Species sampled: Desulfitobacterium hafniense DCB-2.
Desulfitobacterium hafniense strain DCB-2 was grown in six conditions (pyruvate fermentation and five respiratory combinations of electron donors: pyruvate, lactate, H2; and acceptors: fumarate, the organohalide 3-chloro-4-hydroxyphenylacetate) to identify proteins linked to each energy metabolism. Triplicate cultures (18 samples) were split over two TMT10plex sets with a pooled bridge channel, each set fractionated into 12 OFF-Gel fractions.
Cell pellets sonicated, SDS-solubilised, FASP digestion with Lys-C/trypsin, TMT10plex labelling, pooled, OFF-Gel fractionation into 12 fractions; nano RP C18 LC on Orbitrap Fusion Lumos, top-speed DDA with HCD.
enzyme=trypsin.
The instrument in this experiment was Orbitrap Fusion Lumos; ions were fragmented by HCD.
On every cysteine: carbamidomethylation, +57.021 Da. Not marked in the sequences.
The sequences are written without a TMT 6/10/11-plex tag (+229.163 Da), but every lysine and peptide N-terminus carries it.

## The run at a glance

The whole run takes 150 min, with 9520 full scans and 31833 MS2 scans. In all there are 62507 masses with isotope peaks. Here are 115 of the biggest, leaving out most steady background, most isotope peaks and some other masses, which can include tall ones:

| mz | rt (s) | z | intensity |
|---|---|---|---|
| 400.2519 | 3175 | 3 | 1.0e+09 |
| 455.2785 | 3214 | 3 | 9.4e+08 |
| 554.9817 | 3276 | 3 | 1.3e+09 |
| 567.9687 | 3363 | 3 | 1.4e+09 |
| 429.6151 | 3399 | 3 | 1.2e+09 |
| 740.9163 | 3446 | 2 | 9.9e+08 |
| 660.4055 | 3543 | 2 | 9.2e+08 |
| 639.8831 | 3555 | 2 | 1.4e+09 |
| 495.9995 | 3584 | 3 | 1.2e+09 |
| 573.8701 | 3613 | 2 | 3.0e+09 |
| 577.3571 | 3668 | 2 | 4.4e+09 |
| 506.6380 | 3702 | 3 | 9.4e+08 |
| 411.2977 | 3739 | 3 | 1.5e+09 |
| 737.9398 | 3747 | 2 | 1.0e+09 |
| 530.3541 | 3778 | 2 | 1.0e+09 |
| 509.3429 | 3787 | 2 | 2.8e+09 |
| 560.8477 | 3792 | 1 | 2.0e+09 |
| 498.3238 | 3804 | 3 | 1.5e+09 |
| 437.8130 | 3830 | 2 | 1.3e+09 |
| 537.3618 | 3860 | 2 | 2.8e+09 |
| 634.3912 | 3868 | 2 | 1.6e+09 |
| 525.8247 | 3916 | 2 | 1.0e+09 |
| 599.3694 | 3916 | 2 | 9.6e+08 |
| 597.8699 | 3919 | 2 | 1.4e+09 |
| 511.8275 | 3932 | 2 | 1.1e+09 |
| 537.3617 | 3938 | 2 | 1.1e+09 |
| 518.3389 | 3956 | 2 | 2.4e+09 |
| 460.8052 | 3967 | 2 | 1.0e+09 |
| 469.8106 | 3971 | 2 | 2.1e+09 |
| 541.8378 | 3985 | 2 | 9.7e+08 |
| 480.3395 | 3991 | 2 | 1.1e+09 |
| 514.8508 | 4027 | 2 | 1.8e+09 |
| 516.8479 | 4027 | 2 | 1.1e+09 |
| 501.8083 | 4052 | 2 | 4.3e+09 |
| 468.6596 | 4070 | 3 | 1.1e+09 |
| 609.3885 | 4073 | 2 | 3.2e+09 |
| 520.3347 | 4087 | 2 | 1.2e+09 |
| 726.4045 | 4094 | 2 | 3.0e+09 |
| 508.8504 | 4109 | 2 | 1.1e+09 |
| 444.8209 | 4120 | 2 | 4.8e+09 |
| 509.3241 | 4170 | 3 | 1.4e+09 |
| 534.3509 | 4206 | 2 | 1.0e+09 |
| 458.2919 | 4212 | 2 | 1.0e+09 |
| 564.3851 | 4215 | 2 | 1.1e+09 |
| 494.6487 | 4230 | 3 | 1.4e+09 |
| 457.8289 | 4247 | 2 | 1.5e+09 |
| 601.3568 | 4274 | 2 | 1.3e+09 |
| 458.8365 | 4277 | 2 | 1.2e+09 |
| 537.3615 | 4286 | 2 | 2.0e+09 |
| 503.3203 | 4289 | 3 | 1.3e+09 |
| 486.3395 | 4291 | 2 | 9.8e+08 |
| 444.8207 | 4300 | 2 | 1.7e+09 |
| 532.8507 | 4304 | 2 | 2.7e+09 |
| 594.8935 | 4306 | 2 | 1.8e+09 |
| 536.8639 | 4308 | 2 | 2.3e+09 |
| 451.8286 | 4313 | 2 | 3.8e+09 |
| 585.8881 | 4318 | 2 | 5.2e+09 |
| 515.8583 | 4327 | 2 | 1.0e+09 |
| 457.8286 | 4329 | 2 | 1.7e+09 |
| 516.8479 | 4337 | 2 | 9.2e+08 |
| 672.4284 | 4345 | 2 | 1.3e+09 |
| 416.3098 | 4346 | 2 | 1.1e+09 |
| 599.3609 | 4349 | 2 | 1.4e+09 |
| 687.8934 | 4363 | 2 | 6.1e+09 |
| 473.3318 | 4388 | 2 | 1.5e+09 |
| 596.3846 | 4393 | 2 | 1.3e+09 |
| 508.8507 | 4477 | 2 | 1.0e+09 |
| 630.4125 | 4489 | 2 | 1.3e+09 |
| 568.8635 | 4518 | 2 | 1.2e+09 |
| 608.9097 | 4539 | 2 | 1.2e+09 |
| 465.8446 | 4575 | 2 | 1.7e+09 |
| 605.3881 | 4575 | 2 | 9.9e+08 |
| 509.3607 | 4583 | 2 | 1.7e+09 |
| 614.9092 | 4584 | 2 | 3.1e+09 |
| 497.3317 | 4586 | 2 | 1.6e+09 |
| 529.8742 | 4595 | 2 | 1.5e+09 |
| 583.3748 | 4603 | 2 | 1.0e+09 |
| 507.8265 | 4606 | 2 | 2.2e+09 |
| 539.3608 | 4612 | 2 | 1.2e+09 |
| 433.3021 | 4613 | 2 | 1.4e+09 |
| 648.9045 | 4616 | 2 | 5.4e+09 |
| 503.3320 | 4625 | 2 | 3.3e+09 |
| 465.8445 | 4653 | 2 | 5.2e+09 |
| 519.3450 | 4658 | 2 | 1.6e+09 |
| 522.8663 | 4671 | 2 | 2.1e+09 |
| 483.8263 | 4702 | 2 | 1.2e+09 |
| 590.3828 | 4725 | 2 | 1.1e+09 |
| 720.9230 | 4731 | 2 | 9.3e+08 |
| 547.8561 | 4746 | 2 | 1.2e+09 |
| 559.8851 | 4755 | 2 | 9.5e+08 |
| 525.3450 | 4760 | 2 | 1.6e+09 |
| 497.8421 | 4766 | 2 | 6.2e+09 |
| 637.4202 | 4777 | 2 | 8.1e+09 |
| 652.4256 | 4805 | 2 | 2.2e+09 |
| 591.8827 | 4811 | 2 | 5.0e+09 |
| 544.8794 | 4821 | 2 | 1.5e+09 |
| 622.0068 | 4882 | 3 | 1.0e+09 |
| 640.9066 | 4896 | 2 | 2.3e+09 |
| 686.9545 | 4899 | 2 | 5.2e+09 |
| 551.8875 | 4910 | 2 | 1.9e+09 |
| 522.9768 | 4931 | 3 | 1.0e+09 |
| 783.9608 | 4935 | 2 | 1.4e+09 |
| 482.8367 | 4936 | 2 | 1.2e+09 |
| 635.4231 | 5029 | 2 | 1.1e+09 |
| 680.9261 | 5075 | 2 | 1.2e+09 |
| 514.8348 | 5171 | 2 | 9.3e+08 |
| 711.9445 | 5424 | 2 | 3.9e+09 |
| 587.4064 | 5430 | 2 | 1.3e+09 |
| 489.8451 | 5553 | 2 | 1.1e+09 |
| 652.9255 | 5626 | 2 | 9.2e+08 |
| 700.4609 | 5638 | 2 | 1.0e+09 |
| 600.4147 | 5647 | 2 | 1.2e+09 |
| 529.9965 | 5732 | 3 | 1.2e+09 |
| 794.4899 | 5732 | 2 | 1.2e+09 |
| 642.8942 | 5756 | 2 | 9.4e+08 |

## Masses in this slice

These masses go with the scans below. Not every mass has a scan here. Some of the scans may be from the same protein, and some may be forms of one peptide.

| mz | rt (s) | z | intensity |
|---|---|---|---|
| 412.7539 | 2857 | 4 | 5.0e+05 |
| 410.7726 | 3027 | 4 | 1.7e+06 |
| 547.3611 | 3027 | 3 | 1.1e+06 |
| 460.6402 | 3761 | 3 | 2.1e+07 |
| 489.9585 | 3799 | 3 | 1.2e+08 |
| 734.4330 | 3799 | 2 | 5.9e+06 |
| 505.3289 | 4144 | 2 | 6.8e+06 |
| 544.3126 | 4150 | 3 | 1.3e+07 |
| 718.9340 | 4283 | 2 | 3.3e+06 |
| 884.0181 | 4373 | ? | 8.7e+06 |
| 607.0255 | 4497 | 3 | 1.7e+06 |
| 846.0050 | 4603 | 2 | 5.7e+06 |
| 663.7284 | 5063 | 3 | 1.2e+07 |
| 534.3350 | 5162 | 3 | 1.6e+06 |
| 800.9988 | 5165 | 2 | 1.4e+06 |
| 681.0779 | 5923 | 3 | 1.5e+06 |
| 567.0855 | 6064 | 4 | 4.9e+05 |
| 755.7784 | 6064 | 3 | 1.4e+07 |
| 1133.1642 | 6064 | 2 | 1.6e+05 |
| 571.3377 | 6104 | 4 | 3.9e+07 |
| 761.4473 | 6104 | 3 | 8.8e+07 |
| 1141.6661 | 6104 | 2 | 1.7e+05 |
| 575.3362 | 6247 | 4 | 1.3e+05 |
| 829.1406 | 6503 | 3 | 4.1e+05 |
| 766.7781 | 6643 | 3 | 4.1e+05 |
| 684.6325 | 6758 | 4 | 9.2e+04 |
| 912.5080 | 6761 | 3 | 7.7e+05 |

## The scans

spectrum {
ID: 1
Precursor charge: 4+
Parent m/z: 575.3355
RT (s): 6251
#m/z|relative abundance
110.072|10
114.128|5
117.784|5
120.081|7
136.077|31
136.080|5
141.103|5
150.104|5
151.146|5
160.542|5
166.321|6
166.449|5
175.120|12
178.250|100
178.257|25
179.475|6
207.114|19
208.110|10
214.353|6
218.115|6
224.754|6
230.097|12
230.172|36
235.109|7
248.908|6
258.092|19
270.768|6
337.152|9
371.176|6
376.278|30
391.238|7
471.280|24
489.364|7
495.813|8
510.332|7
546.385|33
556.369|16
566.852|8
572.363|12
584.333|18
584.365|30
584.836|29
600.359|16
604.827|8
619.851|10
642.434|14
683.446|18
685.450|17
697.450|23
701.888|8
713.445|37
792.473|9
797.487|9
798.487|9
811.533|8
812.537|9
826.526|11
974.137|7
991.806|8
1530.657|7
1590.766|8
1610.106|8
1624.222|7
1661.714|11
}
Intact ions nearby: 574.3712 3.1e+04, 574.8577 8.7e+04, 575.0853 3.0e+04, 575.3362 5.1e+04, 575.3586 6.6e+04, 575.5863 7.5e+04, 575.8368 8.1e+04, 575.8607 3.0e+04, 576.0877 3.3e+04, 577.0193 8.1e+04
Top hit: no reliable match

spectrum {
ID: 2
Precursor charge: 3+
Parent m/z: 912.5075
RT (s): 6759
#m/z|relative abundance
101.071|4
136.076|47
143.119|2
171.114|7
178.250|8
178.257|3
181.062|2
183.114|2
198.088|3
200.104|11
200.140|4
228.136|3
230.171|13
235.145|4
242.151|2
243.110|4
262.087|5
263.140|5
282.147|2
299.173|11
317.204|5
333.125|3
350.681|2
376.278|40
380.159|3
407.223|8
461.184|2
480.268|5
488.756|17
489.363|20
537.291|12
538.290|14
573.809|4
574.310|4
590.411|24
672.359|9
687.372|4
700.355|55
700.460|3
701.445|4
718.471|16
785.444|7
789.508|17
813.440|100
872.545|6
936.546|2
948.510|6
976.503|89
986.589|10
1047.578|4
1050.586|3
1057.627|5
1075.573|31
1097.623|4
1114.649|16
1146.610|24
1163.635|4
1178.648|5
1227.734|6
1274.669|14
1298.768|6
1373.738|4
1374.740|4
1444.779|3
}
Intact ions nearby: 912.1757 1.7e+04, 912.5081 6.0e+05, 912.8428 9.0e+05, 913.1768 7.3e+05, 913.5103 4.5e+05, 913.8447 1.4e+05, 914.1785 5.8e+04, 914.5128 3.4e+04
Top hit: SYGYIYVAQVALGANM(+15.99)AQTIK
How sure: 0.99
Annotation:
376.28,y1
489.36,y2
590.41,y3
718.47,y4
789.51,y5
936.55,y6
1050.59,y7
1178.65,y9
317.20,b1
480.27,b2
537.29,b3
700.36,b4
813.44,b5
976.50,b6
1075.57,b7
1146.61,b8
1274.67,b9
1373.74,b10
1444.78,b11
700.46,y4-18
701.45,y4-17
872.55,y6-64
986.59,y7-64
1057.63,y8-64
1114.65,y9-64
1227.73,y10-64
1298.77,y11-64
672.36,a4
785.44,a5
948.51,a6
1047.58,a7
143.12,int. VA-28
171.11,int. VA
200.10,int. AQ
200.14,int. QV-28
228.14,int. QV
235.15,int. YV-28
242.15,int. ALG
243.11,int. GAN
262.09,int. NM(+15.99)
263.14,int. YV
299.17,int. VAQ
333.13,int. ANM(+15.99)
461.18,int. NM(+15.99)AQ
101.07,Q immonium
136.08,Y immonium
230.17,whole tag
1374.74,b10 M+1

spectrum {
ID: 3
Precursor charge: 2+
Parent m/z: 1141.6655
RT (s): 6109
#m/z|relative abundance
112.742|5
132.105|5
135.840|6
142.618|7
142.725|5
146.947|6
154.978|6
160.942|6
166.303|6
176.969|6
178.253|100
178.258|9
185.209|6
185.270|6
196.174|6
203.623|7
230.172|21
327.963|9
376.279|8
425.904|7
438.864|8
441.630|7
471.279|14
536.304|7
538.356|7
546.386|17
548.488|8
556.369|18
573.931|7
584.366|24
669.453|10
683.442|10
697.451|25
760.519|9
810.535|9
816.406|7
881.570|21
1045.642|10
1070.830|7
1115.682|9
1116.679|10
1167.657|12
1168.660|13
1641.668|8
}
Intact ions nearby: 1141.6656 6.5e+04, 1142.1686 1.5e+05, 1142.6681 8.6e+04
Top hit: GPSIIIAYAPCINHGLK
How sure: 0.99
Annotation:
376.28,y1
546.39,y3
683.44,y4
1167.66,y8
471.28,b3
584.37,b4
697.45,b5
810.54,b6
881.57,b7
1115.68,b9
556.37,a4
669.45,a5
230.17,whole tag
1116.68,b9 M+1
1168.66,y8 M+1

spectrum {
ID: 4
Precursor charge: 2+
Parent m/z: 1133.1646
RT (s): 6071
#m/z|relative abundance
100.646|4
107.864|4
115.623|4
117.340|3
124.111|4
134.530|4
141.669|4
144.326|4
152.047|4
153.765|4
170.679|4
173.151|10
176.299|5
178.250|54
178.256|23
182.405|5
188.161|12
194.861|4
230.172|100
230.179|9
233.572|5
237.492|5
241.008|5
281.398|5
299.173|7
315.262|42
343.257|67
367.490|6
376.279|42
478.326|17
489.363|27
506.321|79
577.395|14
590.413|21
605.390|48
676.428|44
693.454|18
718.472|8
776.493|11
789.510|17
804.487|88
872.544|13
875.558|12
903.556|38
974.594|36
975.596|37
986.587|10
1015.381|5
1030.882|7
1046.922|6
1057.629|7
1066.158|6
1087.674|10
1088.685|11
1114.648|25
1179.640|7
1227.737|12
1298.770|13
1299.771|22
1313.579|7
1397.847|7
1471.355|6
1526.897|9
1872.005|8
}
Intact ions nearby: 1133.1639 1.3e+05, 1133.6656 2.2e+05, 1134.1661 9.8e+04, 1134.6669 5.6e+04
Against scan 2, this peptide measures about 470.19 Da lighter. The peaks in common include scan 2's y1, y2, y3, y4 and y5. Shifted by that mass: scan 2's b5 to 343.26 (b1 here), b6 to 506.32 (b2 here), b7 to 605.39 (b3 here), b8 to 676.43 (b4 here), b9 to 804.49 (b5 here).
Top hit: IYVAQVALGANM(+15.99)AQTIK
How sure: 0.99
Annotation:
376.28,y1
489.36,y2
590.41,y3
718.47,y4
789.51,y5
343.26,b1
506.32,b2
605.39,b3
676.43,b4
804.49,b5
903.56,b6
974.59,b7
1087.67,b8
872.54,y6-64
986.59,y7-64
1057.63,y8-64
1114.65,y9-64
1227.74,y10-64
1298.77,y11-64
1397.85,y12-64
315.26,a1
478.33,a2
577.40,a3
776.49,a5
875.56,a6
299.17,int. VAQ
230.17,whole tag
975.60,b7 M+1
1088.69,b8 M+1

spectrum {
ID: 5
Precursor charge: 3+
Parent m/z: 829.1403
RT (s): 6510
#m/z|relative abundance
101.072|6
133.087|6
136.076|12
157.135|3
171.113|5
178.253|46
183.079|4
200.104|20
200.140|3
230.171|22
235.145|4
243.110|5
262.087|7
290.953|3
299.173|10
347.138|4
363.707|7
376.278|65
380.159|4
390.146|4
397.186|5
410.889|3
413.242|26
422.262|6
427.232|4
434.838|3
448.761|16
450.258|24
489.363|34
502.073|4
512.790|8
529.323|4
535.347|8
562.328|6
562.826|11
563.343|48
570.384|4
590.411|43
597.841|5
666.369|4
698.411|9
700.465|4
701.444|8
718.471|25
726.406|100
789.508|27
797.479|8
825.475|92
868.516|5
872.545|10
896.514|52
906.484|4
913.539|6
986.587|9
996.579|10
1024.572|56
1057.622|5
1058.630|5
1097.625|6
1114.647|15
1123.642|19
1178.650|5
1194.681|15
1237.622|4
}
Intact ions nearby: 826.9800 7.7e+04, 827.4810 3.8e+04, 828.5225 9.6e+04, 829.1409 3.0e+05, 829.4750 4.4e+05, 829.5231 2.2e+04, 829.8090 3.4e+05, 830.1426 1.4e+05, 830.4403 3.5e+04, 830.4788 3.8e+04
Compared with scan 4, this peptide measures about 220.08 Da heavier. Recurring here: scan 4's y1, y2, y3, y4 and y5. Shifted by that mass: that scan's b1 to 563.34 (b3 here), b2 to 726.41 (b4 here), b3 to 825.48 (b5 here), b4 to 896.51 (b6 here), b5 to 1024.57 (b7 here).
Top hit: GYIYVAQVALGANM(+15.99)AQTIK
How sure: 0.99
Annotation:
376.28,y1
489.36,y2
590.41,y3
718.47,y4
789.51,y5
1178.65,y9
450.26,b2
563.34,b3
726.41,b4
825.48,b5
896.51,b6
1024.57,b7
1123.64,b8
1194.68,b9
700.47,y4-18
701.44,y4-17
872.55,y6-64
986.59,y7-64
1057.62,y8-64
1114.65,y9-64
422.26,a2
535.35,a3
698.41,a4
797.48,a5
868.52,a6
996.58,a7
171.11,int. VA
200.10,int. AQ
243.11,int. GAN
262.09,int. NM(+15.99)
299.17,int. VAQ
347.14,int. M(+15.99)AQ
390.15,int. GANM(+15.99)
101.07,Q immonium
136.08,Y immonium
230.17,whole tag
1058.63,y8-64 M+1

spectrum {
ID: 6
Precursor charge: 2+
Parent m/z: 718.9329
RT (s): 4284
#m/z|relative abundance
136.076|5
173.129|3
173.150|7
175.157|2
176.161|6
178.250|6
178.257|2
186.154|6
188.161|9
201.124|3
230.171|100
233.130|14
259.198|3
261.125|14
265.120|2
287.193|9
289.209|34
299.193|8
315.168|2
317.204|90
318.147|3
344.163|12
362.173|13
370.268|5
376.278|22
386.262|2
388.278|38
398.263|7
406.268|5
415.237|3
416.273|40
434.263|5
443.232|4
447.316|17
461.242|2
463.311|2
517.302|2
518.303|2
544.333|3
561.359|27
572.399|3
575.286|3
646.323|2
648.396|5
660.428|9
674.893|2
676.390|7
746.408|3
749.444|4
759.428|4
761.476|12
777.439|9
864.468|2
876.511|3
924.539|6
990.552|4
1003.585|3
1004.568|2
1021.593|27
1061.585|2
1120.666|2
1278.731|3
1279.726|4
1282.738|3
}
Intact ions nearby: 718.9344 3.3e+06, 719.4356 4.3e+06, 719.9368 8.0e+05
Top hit: SVPYTVNAK
How sure: 0.99
Annotation:
376.28,y1
447.32,y2
561.36,y3
660.43,y4
761.48,y5
924.54,y6
1021.59,y7
1120.67,y8
317.20,b1
416.27,b2
676.39,b4
777.44,b5
876.51,b6
990.55,b7
1061.59,b8
544.33,y3-17
1003.59,y7-18
1004.57,y7-17
398.26,b2-18
759.43,b5-18
289.21,a1
388.28,a2
648.40,a4
749.44,a5
173.13,int. TV-28
201.12,int. TV
233.13,int. PY-28
261.13,int. PY
265.12,int. YT
315.17,int. TVN
344.16,int. PYT-18
362.17,int. PYT
461.24,int. VPYT
575.29,int. PYTVN
646.32,int. PYTVNA
136.08,Y immonium
230.17,whole tag

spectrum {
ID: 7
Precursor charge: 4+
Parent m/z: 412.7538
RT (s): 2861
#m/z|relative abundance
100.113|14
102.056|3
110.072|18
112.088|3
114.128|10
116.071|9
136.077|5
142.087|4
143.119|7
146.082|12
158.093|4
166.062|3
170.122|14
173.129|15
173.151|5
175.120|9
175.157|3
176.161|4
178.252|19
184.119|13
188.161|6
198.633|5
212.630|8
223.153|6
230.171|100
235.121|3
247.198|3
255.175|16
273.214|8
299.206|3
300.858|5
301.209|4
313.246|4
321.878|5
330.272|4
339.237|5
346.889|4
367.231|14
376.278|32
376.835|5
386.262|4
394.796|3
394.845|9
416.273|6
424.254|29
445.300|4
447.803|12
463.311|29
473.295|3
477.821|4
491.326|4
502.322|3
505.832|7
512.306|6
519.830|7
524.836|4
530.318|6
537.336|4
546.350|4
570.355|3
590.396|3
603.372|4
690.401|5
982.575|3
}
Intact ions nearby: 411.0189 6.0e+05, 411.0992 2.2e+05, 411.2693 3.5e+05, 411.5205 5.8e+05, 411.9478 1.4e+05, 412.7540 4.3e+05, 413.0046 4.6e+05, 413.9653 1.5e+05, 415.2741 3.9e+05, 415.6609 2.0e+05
Top hit: HGLKSGM(+15.99)SK
How sure: 0.99
Annotation:
376.28,y1
463.31,y2
367.23,b1
184.12,b1^2
424.25,b2
212.63,b2^2
537.34,b3
447.80,b4^2
519.83,b6^2
346.89,b6^3
445.30,y2-18
223.15,y2-18^2
546.35,y3-64
603.37,y4-64
690.40,y5-64
339.24,a1
502.32,int. KSG
110.07,H immonium
230.17,whole tag

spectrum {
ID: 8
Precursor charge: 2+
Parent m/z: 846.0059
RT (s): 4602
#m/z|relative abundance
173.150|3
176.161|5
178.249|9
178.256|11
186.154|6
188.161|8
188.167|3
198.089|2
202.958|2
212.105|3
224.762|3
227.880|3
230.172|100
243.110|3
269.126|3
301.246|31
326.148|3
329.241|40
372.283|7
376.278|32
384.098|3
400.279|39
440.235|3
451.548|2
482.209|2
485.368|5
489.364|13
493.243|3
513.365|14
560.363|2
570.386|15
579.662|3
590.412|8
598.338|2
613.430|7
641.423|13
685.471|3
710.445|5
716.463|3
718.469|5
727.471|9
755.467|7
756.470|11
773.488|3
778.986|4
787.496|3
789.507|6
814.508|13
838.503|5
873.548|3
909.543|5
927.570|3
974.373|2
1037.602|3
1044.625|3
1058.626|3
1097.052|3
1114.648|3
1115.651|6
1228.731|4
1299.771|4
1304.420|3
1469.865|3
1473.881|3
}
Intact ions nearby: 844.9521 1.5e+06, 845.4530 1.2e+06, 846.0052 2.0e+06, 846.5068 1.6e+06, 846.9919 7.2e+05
Against scan 4, the neutral mass is about 574.32 Da lighter. Recurring here: that scan's y1, y2, y3, y4 and y5. Shifted by that mass: that scan's b6 to 329.24 (b1 here), b7 to 400.28 (b2 here), b8 to 513.37 (b3 here).
Top hit: VALGANM(+15.99)AQTIK
How sure: 0.99
Annotation:
376.28,y1
489.36,y2
590.41,y3
718.47,y4
789.51,y5
329.24,b1
400.28,b2
513.37,b3
570.39,b4
641.42,b5
755.47,b6
1114.65,y9-64
838.50,b7-64
909.54,b8-64
1037.60,b9-64
301.25,a1
372.28,a2
485.37,a3
613.43,a5
727.47,a6
243.11,int. GAN
230.17,whole tag

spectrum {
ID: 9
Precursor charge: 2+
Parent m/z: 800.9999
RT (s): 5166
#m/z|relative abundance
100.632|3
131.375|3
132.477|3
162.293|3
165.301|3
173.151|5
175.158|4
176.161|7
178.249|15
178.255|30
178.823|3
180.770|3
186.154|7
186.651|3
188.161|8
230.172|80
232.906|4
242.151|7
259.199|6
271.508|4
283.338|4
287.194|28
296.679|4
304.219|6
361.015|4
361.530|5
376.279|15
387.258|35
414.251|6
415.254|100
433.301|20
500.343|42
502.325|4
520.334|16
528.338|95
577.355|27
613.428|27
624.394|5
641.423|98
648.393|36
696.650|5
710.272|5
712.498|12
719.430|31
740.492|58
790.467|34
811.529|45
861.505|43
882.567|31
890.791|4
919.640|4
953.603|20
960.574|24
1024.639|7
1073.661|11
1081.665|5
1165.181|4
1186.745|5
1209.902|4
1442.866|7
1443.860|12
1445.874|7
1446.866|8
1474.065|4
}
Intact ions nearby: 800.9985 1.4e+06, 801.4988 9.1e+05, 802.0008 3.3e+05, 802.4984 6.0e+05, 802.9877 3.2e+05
Top hit: GQLLVAAAAGSGK
How sure: 0.99
Annotation:
376.28,y1
433.30,y2
520.33,y3
577.36,y4
648.39,y5
719.43,y6
790.47,y7
861.51,y8
960.57,y9
1073.66,y10
1186.75,y11
287.19,b1
415.25,b2
528.34,b3
641.42,b4
740.49,b5
811.53,b6
882.57,b7
953.60,b8
1024.64,b9
1081.67,b10
502.33,y3-18
624.39,b4-17
259.20,a1
387.26,a2
500.34,a3
613.43,a4
712.50,a5
242.15,int. QL
230.17,whole tag

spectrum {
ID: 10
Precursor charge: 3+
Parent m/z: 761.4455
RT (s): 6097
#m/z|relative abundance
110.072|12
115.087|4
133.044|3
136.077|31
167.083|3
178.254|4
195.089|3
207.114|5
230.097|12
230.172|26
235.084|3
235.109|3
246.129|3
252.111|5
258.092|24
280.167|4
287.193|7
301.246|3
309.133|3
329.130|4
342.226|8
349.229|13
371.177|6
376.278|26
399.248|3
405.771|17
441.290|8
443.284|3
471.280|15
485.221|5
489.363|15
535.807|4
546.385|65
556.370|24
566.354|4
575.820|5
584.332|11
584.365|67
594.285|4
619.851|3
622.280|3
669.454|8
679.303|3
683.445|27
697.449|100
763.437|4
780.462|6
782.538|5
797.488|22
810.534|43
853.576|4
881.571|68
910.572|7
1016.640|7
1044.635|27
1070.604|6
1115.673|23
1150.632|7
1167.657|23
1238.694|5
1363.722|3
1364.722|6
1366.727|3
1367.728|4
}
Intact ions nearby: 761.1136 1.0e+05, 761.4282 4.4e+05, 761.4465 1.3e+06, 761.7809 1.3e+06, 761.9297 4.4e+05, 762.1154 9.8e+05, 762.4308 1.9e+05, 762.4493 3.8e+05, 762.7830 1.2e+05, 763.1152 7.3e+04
Same neutral mass as scan 3, in a different charge state and at about the same time. Shared peaks include that scan's b5, b6, b7, b9, y1, y3, y4 and y8.
Top hit: GPSIIIAYAPCINHGLK
How sure: 0.99
Annotation:
376.28,y1
489.36,y2
546.39,y3
683.45,y4
342.23,y4^2
797.49,y5
399.25,y5^2
910.57,y6
1070.60,y7
535.81,y7^2
1167.66,y8
584.33,y8^2
1238.69,y9
619.85,y9^2
287.19,b1
471.28,b3
584.37,b4
697.45,b5
810.53,b6
881.57,b7
1044.64,b8
1115.67,b9
780.46,y5-17
1150.63,y8-17
575.82,y8-17^2
566.35,b4-18
443.28,a3
556.37,a4
669.45,a5
782.54,a6
853.58,a7
1016.64,a8
195.09,int. HG
207.11,int. AY-28
230.10,int. PC-28
235.11,int. AY
252.11,int. NH
258.09,int. PC
309.13,int. NHG
329.13,int. APC
371.18,int. PCI
485.22,int. PCIN
622.28,int. PCINH
679.30,int. PCINHG
110.07,H immonium
133.04,C(cam) immonium
136.08,Y immonium
230.17,whole tag

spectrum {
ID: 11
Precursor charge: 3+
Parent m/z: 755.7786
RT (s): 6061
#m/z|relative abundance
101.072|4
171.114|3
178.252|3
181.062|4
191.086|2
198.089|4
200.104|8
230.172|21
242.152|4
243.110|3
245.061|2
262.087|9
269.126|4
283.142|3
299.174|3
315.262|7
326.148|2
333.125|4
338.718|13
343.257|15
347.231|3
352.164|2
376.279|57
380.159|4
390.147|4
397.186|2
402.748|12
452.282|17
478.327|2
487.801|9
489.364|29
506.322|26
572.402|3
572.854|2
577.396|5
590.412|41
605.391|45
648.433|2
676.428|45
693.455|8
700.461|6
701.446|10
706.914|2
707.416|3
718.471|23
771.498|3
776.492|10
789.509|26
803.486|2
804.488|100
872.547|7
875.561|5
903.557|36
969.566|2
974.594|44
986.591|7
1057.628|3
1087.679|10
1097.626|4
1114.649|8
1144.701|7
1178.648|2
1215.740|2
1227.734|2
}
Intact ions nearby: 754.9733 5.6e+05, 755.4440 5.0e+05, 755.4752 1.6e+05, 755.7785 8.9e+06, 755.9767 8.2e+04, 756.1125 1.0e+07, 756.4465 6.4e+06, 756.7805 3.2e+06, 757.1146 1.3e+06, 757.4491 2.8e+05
Same neutral mass as scan 4, in a different charge state and at about the same time. The peaks in common include scan 4's b6, b7, b8, y1, y2, y3, y4 and y5.
Top hit: IYVAQVALGANM(+15.99)AQTIK
How sure: 0.99
Annotation:
376.28,y1
489.36,y2
590.41,y3
718.47,y4
789.51,y5
1178.65,y9
343.26,b1
506.32,b2
605.39,b3
676.43,b4
804.49,b5
903.56,b6
974.59,b7
1087.68,b8
1144.70,b9
1215.74,b10
572.40,y3-18
700.46,y4-18
701.45,y4-17
771.50,y5-18
872.55,y6-64
986.59,y7-64
1057.63,y8-64
1114.65,y9-64
1227.73,y10-64
315.26,a1
478.33,a2
577.40,a3
648.43,a4
776.49,a5
875.56,a6
171.11,int. VA
200.10,int. AQ
242.15,int. ALG
243.11,int. GAN
262.09,int. NM(+15.99)
299.17,int. VAQ
333.13,int. ANM(+15.99)
390.15,int. GANM(+15.99)
101.07,Q immonium
230.17,whole tag

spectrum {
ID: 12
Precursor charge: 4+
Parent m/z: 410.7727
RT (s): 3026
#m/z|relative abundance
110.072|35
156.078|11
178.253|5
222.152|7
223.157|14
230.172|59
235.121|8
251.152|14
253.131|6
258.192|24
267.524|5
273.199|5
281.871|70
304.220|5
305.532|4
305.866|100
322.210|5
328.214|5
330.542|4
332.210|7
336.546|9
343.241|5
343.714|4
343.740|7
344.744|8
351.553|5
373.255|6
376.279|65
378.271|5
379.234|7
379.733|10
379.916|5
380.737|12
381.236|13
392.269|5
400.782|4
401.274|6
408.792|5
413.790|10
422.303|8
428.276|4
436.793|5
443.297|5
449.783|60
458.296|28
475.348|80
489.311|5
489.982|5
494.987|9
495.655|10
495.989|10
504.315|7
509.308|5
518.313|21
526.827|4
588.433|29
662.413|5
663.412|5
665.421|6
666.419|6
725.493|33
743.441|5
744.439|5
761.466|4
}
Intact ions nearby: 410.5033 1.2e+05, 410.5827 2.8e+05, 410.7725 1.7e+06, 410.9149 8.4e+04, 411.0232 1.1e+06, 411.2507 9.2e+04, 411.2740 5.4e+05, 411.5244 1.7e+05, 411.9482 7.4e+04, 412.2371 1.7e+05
Top hit: GRKDHLVK
How sure: 0.99
Annotation:
376.28,y1
475.35,y2
588.43,y3
725.49,y4
443.30,b2
222.15,b2^2
400.78,b3^2
267.52,b3^3
458.30,b4^2
305.87,b4^3
526.83,b5^2
351.55,b5^3
392.27,b3-17^2
449.78,b4-17^2
518.31,b5-17^2
223.16,int. HL-28
251.15,int. HL
110.07,H immonium
230.17,whole tag

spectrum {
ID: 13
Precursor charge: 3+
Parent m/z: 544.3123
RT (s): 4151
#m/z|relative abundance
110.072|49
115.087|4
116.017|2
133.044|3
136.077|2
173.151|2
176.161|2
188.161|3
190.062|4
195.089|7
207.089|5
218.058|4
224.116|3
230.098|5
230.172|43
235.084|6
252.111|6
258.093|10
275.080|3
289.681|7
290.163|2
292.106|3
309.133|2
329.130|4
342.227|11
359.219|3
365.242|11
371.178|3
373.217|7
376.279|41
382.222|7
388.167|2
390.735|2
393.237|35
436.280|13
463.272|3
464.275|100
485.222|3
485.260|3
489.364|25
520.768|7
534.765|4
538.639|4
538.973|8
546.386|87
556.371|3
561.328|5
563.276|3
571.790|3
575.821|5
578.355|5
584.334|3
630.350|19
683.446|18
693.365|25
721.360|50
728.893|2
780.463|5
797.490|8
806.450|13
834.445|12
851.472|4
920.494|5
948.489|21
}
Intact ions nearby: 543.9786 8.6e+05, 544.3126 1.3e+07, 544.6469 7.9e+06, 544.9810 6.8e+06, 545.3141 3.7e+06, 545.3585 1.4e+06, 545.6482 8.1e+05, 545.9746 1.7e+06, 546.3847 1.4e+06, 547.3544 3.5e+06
Against scan 10, this peptide measures about 651.40 Da lighter. The peaks in common include scan 10's y1, y2, y3, y4, y4^2, y5 and y8^2. Moved by the same mass: that scan's b8 to 393.24 (b1 here), b9 to 464.28 (b2 here).
Top hit: YAPCINHGLK
How sure: 0.99
Annotation:
376.28,y1
489.36,y2
546.39,y3
683.45,y4
342.23,y4^2
797.49,y5
584.33,y8^2
393.24,b1
464.28,b2
561.33,b3
721.36,b4
834.45,b5
948.49,b6
571.79,b8^2
780.46,y5-17
390.74,y5-17^2
575.82,y8-17^2
534.77,b7-17^2
563.28,b8-17^2
365.24,a1
436.28,a2
693.37,a4
806.45,a5
920.49,a6
538.64,prec-17^3
195.09,int. HG
224.12,int. NH-28
230.10,int. PC-28
252.11,int. NH
258.09,int. PC
309.13,int. NHG
329.13,int. APC
371.18,int. PCI
388.17,int. CIN
485.22,int. PCIN
110.07,H immonium
133.04,C(cam) immonium
136.08,Y immonium
230.17,whole tag

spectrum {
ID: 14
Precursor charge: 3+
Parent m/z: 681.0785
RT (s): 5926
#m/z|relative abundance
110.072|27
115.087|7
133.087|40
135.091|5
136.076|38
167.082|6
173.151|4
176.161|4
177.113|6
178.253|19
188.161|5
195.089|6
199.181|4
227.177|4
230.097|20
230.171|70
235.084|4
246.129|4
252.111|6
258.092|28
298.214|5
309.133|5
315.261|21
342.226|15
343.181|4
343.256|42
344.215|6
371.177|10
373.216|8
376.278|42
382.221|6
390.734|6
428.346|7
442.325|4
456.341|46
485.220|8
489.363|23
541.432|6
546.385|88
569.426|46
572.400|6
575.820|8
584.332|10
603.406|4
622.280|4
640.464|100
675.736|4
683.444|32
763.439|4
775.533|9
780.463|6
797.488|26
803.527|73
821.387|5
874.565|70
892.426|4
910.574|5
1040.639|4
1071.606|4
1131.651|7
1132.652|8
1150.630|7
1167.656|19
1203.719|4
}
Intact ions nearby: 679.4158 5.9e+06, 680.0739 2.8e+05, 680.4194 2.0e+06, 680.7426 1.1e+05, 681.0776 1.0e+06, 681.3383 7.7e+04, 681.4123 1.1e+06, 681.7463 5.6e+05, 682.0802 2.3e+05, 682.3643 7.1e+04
Compared with scan 10, this peptide measures about 241.10 Da lighter. Shared peaks include that scan's y2, y3, y4, y4^2, y5, y6, y8 and y8^2. Moved by the same mass: scan 10's b4 to 343.26 (b1 here), b5 to 456.34 (b2 here), b6 to 569.43 (b3 here), b7 to 640.46 (b4 here), b8 to 803.53 (b5 here).
Top hit: IIIAYAPCINHGLK
How sure: 0.99
Annotation:
376.28,y1
489.36,y2
546.39,y3
683.44,y4
342.23,y4^2
797.49,y5
910.57,y6
1167.66,y8
584.33,y8^2
343.26,b1
456.34,b2
569.43,b3
640.46,b4
803.53,b5
874.57,b6
1131.65,b8
780.46,y5-17
390.73,y5-17^2
1150.63,y8-17
575.82,y8-17^2
315.26,a1
428.35,a2
541.43,a3
775.53,a5
195.09,int. HG
199.18,int. II-28
227.18,int. II
230.10,int. PC-28
252.11,int. NH
258.09,int. PC
298.21,int. IIA
309.13,int. NHG
371.18,int. PCI
485.22,int. PCIN
622.28,int. PCINH
110.07,H immonium
136.08,Y immonium
230.17,whole tag
1132.65,b8 M+1

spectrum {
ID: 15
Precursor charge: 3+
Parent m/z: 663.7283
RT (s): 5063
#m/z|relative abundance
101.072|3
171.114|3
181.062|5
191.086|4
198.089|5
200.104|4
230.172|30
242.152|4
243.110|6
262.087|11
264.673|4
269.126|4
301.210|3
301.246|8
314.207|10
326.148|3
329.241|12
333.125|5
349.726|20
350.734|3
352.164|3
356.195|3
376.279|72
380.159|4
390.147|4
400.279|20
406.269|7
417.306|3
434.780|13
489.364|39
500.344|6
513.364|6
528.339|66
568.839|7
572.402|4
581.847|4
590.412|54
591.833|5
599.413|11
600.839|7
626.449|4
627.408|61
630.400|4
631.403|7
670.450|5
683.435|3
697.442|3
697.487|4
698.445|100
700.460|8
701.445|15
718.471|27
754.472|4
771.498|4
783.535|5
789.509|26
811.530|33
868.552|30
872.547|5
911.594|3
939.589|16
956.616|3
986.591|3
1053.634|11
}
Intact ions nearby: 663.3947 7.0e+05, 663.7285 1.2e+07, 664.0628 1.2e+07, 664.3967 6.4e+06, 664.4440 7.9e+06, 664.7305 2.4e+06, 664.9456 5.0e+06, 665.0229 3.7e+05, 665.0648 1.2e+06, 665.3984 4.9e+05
Relative to scan 11, the neutral mass is about 276.15 Da lighter. Recurring here: that scan's y1, y2, y3, y4 and y5. Shifted by that mass: scan 11's b3 to 329.24 (b1 here), b4 to 400.28 (b2 here), b5 to 528.34 (b3 here), b6 to 627.41 (b4 here), b7 to 698.45 (b5 here).
Top hit: VAQVALGANM(+15.99)AQTIK
How sure: 0.99
Annotation:
376.28,y1
489.36,y2
590.41,y3
718.47,y4
789.51,y5
329.24,b1
400.28,b2
528.34,b3
627.41,b4
698.45,b5
811.53,b6
868.55,b7
939.59,b8
1053.63,b9
572.40,y3-18
700.46,y4-18
701.45,y4-17
350.73,y4-18^2
771.50,y5-18
872.55,y6-64
986.59,y7-64
301.25,a1
500.34,a3
599.41,a4
670.45,a5
783.54,a6
911.59,a8
171.11,int. VA
200.10,int. AQ
242.15,int. ALG
243.11,int. GAN
262.09,int. NM(+15.99)
333.13,int. ANM(+15.99)
356.20,int. LGAN
390.15,int. GANM(+15.99)
101.07,Q immonium
230.17,whole tag

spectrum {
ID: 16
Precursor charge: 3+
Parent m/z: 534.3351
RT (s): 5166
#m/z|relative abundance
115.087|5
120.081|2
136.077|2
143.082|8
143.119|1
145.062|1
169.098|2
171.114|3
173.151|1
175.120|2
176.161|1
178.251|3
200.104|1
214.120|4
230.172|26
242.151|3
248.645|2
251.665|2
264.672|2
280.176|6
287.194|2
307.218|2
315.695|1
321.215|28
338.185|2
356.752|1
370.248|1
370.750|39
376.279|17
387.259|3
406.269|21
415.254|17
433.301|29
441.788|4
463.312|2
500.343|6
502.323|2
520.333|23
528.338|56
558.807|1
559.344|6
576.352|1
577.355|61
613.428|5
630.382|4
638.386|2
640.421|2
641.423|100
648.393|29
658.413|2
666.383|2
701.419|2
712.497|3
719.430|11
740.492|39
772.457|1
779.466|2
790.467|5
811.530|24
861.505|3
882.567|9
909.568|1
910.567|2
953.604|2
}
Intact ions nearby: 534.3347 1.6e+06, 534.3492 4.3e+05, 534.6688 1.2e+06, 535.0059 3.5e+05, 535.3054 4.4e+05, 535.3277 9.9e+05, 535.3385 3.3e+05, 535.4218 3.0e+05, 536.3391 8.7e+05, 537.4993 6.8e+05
The same neutral mass as scan 9, at another charge and at about the same time. Recurring here: scan 9's y1, y2, y3, y4, y5, y6, y7 and y8.
Top hit: GQLLVAAAAGSGK
How sure: 0.99
Annotation:
376.28,y1
433.30,y2
520.33,y3
577.36,y4
648.39,y5
719.43,y6
790.47,y7
861.51,y8
287.19,b1
415.25,b2
528.34,b3
641.42,b4
740.49,b5
811.53,b6
882.57,b7
953.60,b8
502.32,y3-18
251.67,y3-18^2
559.34,y4-18
280.18,y4-18^2
630.38,y5-18
315.70,y5-18^2
701.42,y6-18
772.46,y7-18
387.26,a2
500.34,a3
613.43,a4
712.50,a5
115.09,int. AA-28
143.08,int. AA
143.12,int. VA-28
145.06,int. GS
171.11,int. VA
200.10,int. AAG
214.12,int. AAA
242.15,int. QL
230.17,whole tag

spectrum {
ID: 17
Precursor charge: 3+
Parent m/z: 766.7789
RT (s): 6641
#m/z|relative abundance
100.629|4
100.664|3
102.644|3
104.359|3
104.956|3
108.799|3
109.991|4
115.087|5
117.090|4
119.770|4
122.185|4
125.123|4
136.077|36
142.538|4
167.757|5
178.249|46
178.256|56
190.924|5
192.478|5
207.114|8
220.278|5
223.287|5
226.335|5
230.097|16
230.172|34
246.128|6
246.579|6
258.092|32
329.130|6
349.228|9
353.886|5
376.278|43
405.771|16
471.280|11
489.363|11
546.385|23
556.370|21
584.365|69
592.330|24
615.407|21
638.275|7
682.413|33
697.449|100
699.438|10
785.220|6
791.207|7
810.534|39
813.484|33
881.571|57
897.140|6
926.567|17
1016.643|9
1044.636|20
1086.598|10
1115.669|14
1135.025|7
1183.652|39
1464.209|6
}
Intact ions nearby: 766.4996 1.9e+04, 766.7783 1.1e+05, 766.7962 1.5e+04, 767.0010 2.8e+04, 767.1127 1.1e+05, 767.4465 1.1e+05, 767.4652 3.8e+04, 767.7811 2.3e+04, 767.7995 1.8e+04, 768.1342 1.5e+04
Against scan 3, the neutral mass is about 16.00 Da heavier. The peaks in common include that scan's b3, b4, b5, b6, b7, b9, y1 and y3. Shifted by that mass: that scan's y4 to 699.44, y8 to 1183.65.
Top hit: GPSIIIAYAPCINH(+15.99)GLK
How sure: 0.90
Annotation:
376.28,y1
489.36,y2
546.39,y3
699.44,y4
813.48,y5
926.57,y6
1086.60,y7
1183.65,y8
592.33,y8^2
471.28,b3
584.37,b4
697.45,b5
810.53,b6
881.57,b7
1044.64,b8
1115.67,b9
682.41,y4-17
556.37,a4
1016.64,a8
230.10,int. PC-28
258.09,int. PC
329.13,int. APC
638.28,int. PCINH(+15.99)
136.08,Y immonium
230.17,whole tag

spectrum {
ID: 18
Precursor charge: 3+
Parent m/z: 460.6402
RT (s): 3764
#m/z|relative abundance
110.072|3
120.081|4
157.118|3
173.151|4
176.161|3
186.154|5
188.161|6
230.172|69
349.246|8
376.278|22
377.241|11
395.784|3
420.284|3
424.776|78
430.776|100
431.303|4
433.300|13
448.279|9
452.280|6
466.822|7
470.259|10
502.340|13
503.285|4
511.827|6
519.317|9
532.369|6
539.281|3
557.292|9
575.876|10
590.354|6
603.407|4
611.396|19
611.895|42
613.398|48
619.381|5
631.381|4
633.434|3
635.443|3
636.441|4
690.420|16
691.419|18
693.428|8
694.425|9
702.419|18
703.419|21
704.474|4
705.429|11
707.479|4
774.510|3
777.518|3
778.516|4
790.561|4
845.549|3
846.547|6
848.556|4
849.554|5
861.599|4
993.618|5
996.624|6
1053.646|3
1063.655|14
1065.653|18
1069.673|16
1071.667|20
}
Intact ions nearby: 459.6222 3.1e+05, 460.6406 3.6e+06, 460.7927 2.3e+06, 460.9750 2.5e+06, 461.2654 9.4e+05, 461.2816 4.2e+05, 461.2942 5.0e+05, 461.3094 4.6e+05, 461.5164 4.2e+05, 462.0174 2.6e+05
Top hit: FAAAGKK
How sure: 0.90
Annotation:
376.28,y1
790.56,y3
395.78,y3^2
861.60,y4
431.30,y4^2
466.82,y5^2
502.34,y6^2
377.24,b1
448.28,b2
519.32,b3
590.35,b4
349.25,a1
420.28,a2
120.08,F immonium
230.17,whole tag

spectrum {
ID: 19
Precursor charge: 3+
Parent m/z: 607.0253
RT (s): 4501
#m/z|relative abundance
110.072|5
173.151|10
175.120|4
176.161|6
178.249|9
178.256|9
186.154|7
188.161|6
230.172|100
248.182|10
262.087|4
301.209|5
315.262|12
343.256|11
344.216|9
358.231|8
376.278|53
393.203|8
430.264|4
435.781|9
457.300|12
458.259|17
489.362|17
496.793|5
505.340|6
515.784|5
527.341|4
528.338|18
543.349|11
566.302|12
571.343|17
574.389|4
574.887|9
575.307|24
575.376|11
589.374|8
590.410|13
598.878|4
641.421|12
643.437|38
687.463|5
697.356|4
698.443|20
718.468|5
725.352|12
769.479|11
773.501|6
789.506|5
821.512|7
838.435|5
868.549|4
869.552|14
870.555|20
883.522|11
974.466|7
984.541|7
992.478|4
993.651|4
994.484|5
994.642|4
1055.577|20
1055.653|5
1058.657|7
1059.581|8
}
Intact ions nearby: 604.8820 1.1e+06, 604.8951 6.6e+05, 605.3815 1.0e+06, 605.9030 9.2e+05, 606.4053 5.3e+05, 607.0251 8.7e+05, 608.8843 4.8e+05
Against scan 8, the neutral mass is about 128.06 Da heavier. Shared peaks include that scan's y1, y2, y3, y4 and y5. Shifted by that mass: that scan's b1 to 457.30 (b2 here), b2 to 528.34 (b3 here), b3 to 641.42 (b4 here), b4 to 698.44 (b5 here), b5 to 769.48 (b6 here).
Top hit: QVALGANM(+15.99)AQTIK
How sure: 0.99
Annotation:
376.28,y1
489.36,y2
590.41,y3
718.47,y4
789.51,y5
358.23,b1
457.30,b2
528.34,b3
641.42,b4
698.44,b5
769.48,b6
883.52,b7
230.17,whole tag

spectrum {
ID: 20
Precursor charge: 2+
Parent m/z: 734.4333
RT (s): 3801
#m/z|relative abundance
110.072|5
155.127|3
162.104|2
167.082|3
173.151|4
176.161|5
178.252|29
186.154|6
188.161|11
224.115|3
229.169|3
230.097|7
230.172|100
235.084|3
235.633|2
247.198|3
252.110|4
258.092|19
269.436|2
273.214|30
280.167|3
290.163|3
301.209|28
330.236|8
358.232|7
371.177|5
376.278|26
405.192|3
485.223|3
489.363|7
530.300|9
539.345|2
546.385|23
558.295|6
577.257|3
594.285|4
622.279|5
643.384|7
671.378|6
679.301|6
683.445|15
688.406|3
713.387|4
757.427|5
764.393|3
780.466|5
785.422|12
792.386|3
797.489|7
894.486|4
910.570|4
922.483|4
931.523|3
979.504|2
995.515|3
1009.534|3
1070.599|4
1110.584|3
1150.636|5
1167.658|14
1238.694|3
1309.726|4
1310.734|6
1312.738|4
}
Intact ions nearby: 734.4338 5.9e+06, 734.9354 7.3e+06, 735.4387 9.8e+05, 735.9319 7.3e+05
Against scan 13, this peptide measures about 163.06 Da lighter. The peaks in common include scan 13's y1, y2, y3, y4 and y5. Moved by the same mass: that scan's b2 to 301.21 (b1 here), b4 to 558.30 (b3 here), b5 to 671.38 (b4 here), b6 to 785.42 (b5 here).
Top hit: APCINHGLK
How sure: 0.99
Annotation:
376.28,y1
489.36,y2
546.39,y3
683.45,y4
797.49,y5
910.57,y6
1070.60,y7
1167.66,y8
301.21,b1
558.30,b3
671.38,b4
785.42,b5
922.48,b6
979.50,b7
780.47,y5-17
1150.64,y8-17
273.21,a1
530.30,a3
643.38,a4
757.43,a5
894.49,a6
224.12,int. NH-28
230.10,int. PC-28
252.11,int. NH
258.09,int. PC
371.18,int. PCI
485.22,int. PCIN
622.28,int. PCINH
679.30,int. PCINHG
110.07,H immonium
230.17,whole tag

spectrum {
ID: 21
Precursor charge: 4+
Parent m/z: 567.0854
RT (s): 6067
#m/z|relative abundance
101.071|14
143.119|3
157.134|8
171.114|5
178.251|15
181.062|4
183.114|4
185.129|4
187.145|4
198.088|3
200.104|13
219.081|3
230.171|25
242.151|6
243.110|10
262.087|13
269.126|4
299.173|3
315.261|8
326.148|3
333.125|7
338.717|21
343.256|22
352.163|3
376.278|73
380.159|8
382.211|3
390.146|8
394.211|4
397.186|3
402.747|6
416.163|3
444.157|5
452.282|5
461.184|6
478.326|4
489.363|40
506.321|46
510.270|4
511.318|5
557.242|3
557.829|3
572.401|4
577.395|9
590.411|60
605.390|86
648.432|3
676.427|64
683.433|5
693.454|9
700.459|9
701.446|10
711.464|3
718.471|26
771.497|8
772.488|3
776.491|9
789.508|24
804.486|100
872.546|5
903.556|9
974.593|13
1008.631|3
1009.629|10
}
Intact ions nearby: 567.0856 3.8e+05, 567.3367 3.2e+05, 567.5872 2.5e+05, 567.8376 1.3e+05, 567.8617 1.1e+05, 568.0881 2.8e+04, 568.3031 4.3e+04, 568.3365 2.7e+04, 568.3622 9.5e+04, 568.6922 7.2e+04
The same neutral mass as scan 11, in a different charge state and at about the same time. The peaks in common include that scan's b5, b6, b7, y1, y2, y3, y4 and y5.
Top hit: IYVAQVALGANM(+15.99)AQTIK
How sure: 0.99
Annotation:
376.28,y1
489.36,y2
590.41,y3
718.47,y4
789.51,y5
343.26,b1
506.32,b2
605.39,b3
676.43,b4
804.49,b5
903.56,b6
974.59,b7
572.40,y3-18
700.46,y4-18
701.45,y4-17
771.50,y5-18
772.49,y5-17
872.55,y6-64
315.26,a1
478.33,a2
577.40,a3
648.43,a4
776.49,a5
143.12,int. VA-28
157.13,int. AL-28
171.11,int. VA
185.13,int. AL
200.10,int. AQ
219.08,int. M(+15.99)A
242.15,int. ALG
243.11,int. GAN
262.09,int. NM(+15.99)
299.17,int. VAQ
333.13,int. ANM(+15.99)
390.15,int. GANM(+15.99)
461.18,int. NM(+15.99)AQ
101.07,Q immonium
230.17,whole tag

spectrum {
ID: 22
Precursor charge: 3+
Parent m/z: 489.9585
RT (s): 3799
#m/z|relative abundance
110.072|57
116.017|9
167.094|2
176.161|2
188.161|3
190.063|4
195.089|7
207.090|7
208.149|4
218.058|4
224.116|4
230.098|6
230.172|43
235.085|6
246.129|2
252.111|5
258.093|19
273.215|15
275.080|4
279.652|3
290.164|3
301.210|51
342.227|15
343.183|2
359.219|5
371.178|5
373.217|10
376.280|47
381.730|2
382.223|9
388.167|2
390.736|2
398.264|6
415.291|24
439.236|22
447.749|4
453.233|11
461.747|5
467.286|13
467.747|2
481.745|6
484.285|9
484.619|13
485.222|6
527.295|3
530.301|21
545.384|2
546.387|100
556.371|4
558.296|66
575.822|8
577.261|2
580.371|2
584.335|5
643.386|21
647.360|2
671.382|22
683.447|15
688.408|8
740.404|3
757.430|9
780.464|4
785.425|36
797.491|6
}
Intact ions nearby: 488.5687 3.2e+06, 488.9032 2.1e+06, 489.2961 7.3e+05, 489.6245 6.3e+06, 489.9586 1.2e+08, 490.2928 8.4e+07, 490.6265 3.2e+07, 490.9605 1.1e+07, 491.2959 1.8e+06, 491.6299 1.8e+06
Same neutral mass as scan 20, at another charge and at about the same time. The peaks in common include scan 20's b1, b3, b4, b5, y1, y3, y4 and y5.
Top hit: APCINHGLK
How sure: 0.99
Annotation:
376.28,y1
546.39,y3
683.45,y4
342.23,y4^2
797.49,y5
584.34,y8^2
301.21,b1
398.26,b2
558.30,b3
671.38,b4
785.43,b5
461.75,b6^2
780.46,y5-17
390.74,y5-17^2
527.30,y7-17^2
575.82,y8-17^2
453.23,b6-17^2
481.75,b7-17^2
273.22,a1
530.30,a3
643.39,a4
757.43,a5
484.29,prec-17^3
167.09,int. HG-28
195.09,int. HG
224.12,int. NH-28
230.10,int. PC-28
252.11,int. NH
258.09,int. PC
371.18,int. PCI
388.17,int. CIN
485.22,int. PCIN
110.07,H immonium
230.17,whole tag
484.62,prec-17^3 M+1

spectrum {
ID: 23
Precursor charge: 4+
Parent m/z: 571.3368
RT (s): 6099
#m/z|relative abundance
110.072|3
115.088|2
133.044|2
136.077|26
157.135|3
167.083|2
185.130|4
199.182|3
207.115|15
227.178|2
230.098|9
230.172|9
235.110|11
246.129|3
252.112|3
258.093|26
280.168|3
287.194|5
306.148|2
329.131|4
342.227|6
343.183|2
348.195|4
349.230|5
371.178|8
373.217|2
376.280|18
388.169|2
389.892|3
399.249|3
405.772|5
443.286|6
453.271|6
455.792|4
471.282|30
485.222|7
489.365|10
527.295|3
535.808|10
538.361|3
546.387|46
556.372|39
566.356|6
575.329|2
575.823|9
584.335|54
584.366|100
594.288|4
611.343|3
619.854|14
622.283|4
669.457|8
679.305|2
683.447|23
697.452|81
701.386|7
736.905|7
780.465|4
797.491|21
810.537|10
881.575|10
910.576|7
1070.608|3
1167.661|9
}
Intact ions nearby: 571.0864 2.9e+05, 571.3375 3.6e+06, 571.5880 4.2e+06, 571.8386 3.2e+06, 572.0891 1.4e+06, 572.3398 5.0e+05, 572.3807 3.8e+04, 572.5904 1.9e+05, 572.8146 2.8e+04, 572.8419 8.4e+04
Same neutral mass as scan 3, in a different charge state and at about the same time. Recurring here: scan 3's b4, b5, b6, b7, y1, y3, y4 and y8.
Top hit: GPSIIIAYAPCINHGLK
How sure: 0.99
Annotation:
376.28,y1
489.37,y2
546.39,y3
683.45,y4
342.23,y4^2
797.49,y5
399.25,y5^2
910.58,y6
455.79,y6^2
1070.61,y7
535.81,y7^2
1167.66,y8
584.34,y8^2
389.89,y8^3
619.85,y9^2
701.39,y10^2
736.91,y11^2
287.19,b1
471.28,b3
584.37,b4
697.45,b5
810.54,b6
881.58,b7
780.47,y5-17
527.30,y7-17^2
575.82,y8-17^2
611.34,y9-17^2
453.27,b3-18
566.36,b4-18
443.29,a3
556.37,a4
669.46,a5
157.14,int. IA-28
185.13,int. IA
199.18,int. II-28
207.12,int. AY-28
227.18,int. II
230.10,int. PC-28
235.11,int. AY
252.11,int. NH
258.09,int. PC
306.15,int. AYA
329.13,int. APC
348.20,int. IAY
371.18,int. PCI
388.17,int. CIN
485.22,int. PCIN
622.28,int. PCINH
679.31,int. PCINHG
110.07,H immonium
133.04,C(cam) immonium
136.08,Y immonium
230.17,whole tag

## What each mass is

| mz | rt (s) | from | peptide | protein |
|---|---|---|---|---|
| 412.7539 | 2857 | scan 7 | HGLKSGM(+15.99)SK | Pyruvate:ferredoxin oxidoreductase (B8FY18) |
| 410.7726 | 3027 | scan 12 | GRKDHLVK | Pyruvate:ferredoxin oxidoreductase (B8FY18) |
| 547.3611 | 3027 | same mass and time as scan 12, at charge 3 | GRKDHLVK | Pyruvate:ferredoxin oxidoreductase (B8FY18) |
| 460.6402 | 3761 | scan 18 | FAAAGKK | Pyruvate:ferredoxin oxidoreductase (B8FY18) |
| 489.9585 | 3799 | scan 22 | APCINHGLK | Pyruvate:ferredoxin oxidoreductase (B8FY18) |
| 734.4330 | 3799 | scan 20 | APCINHGLK | Pyruvate:ferredoxin oxidoreductase (B8FY18) |
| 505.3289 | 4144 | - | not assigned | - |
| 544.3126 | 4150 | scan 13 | YAPCINHGLK | Pyruvate:ferredoxin oxidoreductase (B8FY18) |
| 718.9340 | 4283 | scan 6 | SVPYTVNAK | Pyruvate:ferredoxin oxidoreductase (B8FY18) |
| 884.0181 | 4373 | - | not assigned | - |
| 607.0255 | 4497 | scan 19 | QVALGANM(+15.99)AQTIK | Pyruvate:ferredoxin oxidoreductase (B8FY18) |
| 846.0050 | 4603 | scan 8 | VALGANM(+15.99)AQTIK | Pyruvate:ferredoxin oxidoreductase (B8FY18) |
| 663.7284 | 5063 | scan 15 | VAQVALGANM(+15.99)AQTIK | Pyruvate:ferredoxin oxidoreductase (B8FY18) |
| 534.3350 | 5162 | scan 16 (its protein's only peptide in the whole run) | GQLLVAAAAGSGK | addA (rests on one peptide) |
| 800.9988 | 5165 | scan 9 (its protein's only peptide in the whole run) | GQLLVAAAAGSGK | addA (rests on one peptide) |
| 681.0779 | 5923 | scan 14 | IIIAYAPCINHGLK | Pyruvate:ferredoxin oxidoreductase (B8FY18) |
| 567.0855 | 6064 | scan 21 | IYVAQVALGANM(+15.99)AQTIK | Pyruvate:ferredoxin oxidoreductase (B8FY18) |
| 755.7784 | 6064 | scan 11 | IYVAQVALGANM(+15.99)AQTIK | Pyruvate:ferredoxin oxidoreductase (B8FY18) |
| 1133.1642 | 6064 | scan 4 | IYVAQVALGANM(+15.99)AQTIK | Pyruvate:ferredoxin oxidoreductase (B8FY18) |
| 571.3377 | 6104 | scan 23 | GPSIIIAYAPCINHGLK | Pyruvate:ferredoxin oxidoreductase (B8FY18) |
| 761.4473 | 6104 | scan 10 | GPSIIIAYAPCINHGLK | Pyruvate:ferredoxin oxidoreductase (B8FY18) |
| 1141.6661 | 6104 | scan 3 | GPSIIIAYAPCINHGLK | Pyruvate:ferredoxin oxidoreductase (B8FY18) |
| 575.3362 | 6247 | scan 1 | not assigned | - |
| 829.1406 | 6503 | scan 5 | GYIYVAQVALGANM(+15.99)AQTIK | Pyruvate:ferredoxin oxidoreductase (B8FY18) |
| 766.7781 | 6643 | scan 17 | GPSIIIAYAPCINH(+15.99)GLK | Pyruvate:ferredoxin oxidoreductase (B8FY18) |
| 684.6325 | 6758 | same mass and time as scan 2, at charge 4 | SYGYIYVAQVALGANM(+15.99)AQTIK | Pyruvate:ferredoxin oxidoreductase (B8FY18) |
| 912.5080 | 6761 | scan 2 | SYGYIYVAQVALGANM(+15.99)AQTIK | Pyruvate:ferredoxin oxidoreductase (B8FY18) |

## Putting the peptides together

- Scans 2, 3, 4, 5, 6, 7, 8, 10, 11, 12, 13, 14, 15, 17, 18, 19, 20, 21, 22 and 23: 14 peptides of Pyruvate:ferredoxin oxidoreductase (Dhaf_0054, B8FY18). These scans cover residues 852-860, 951-958, 1017-1023, 1035-1055 and 1065-1086 of its 1176 residues.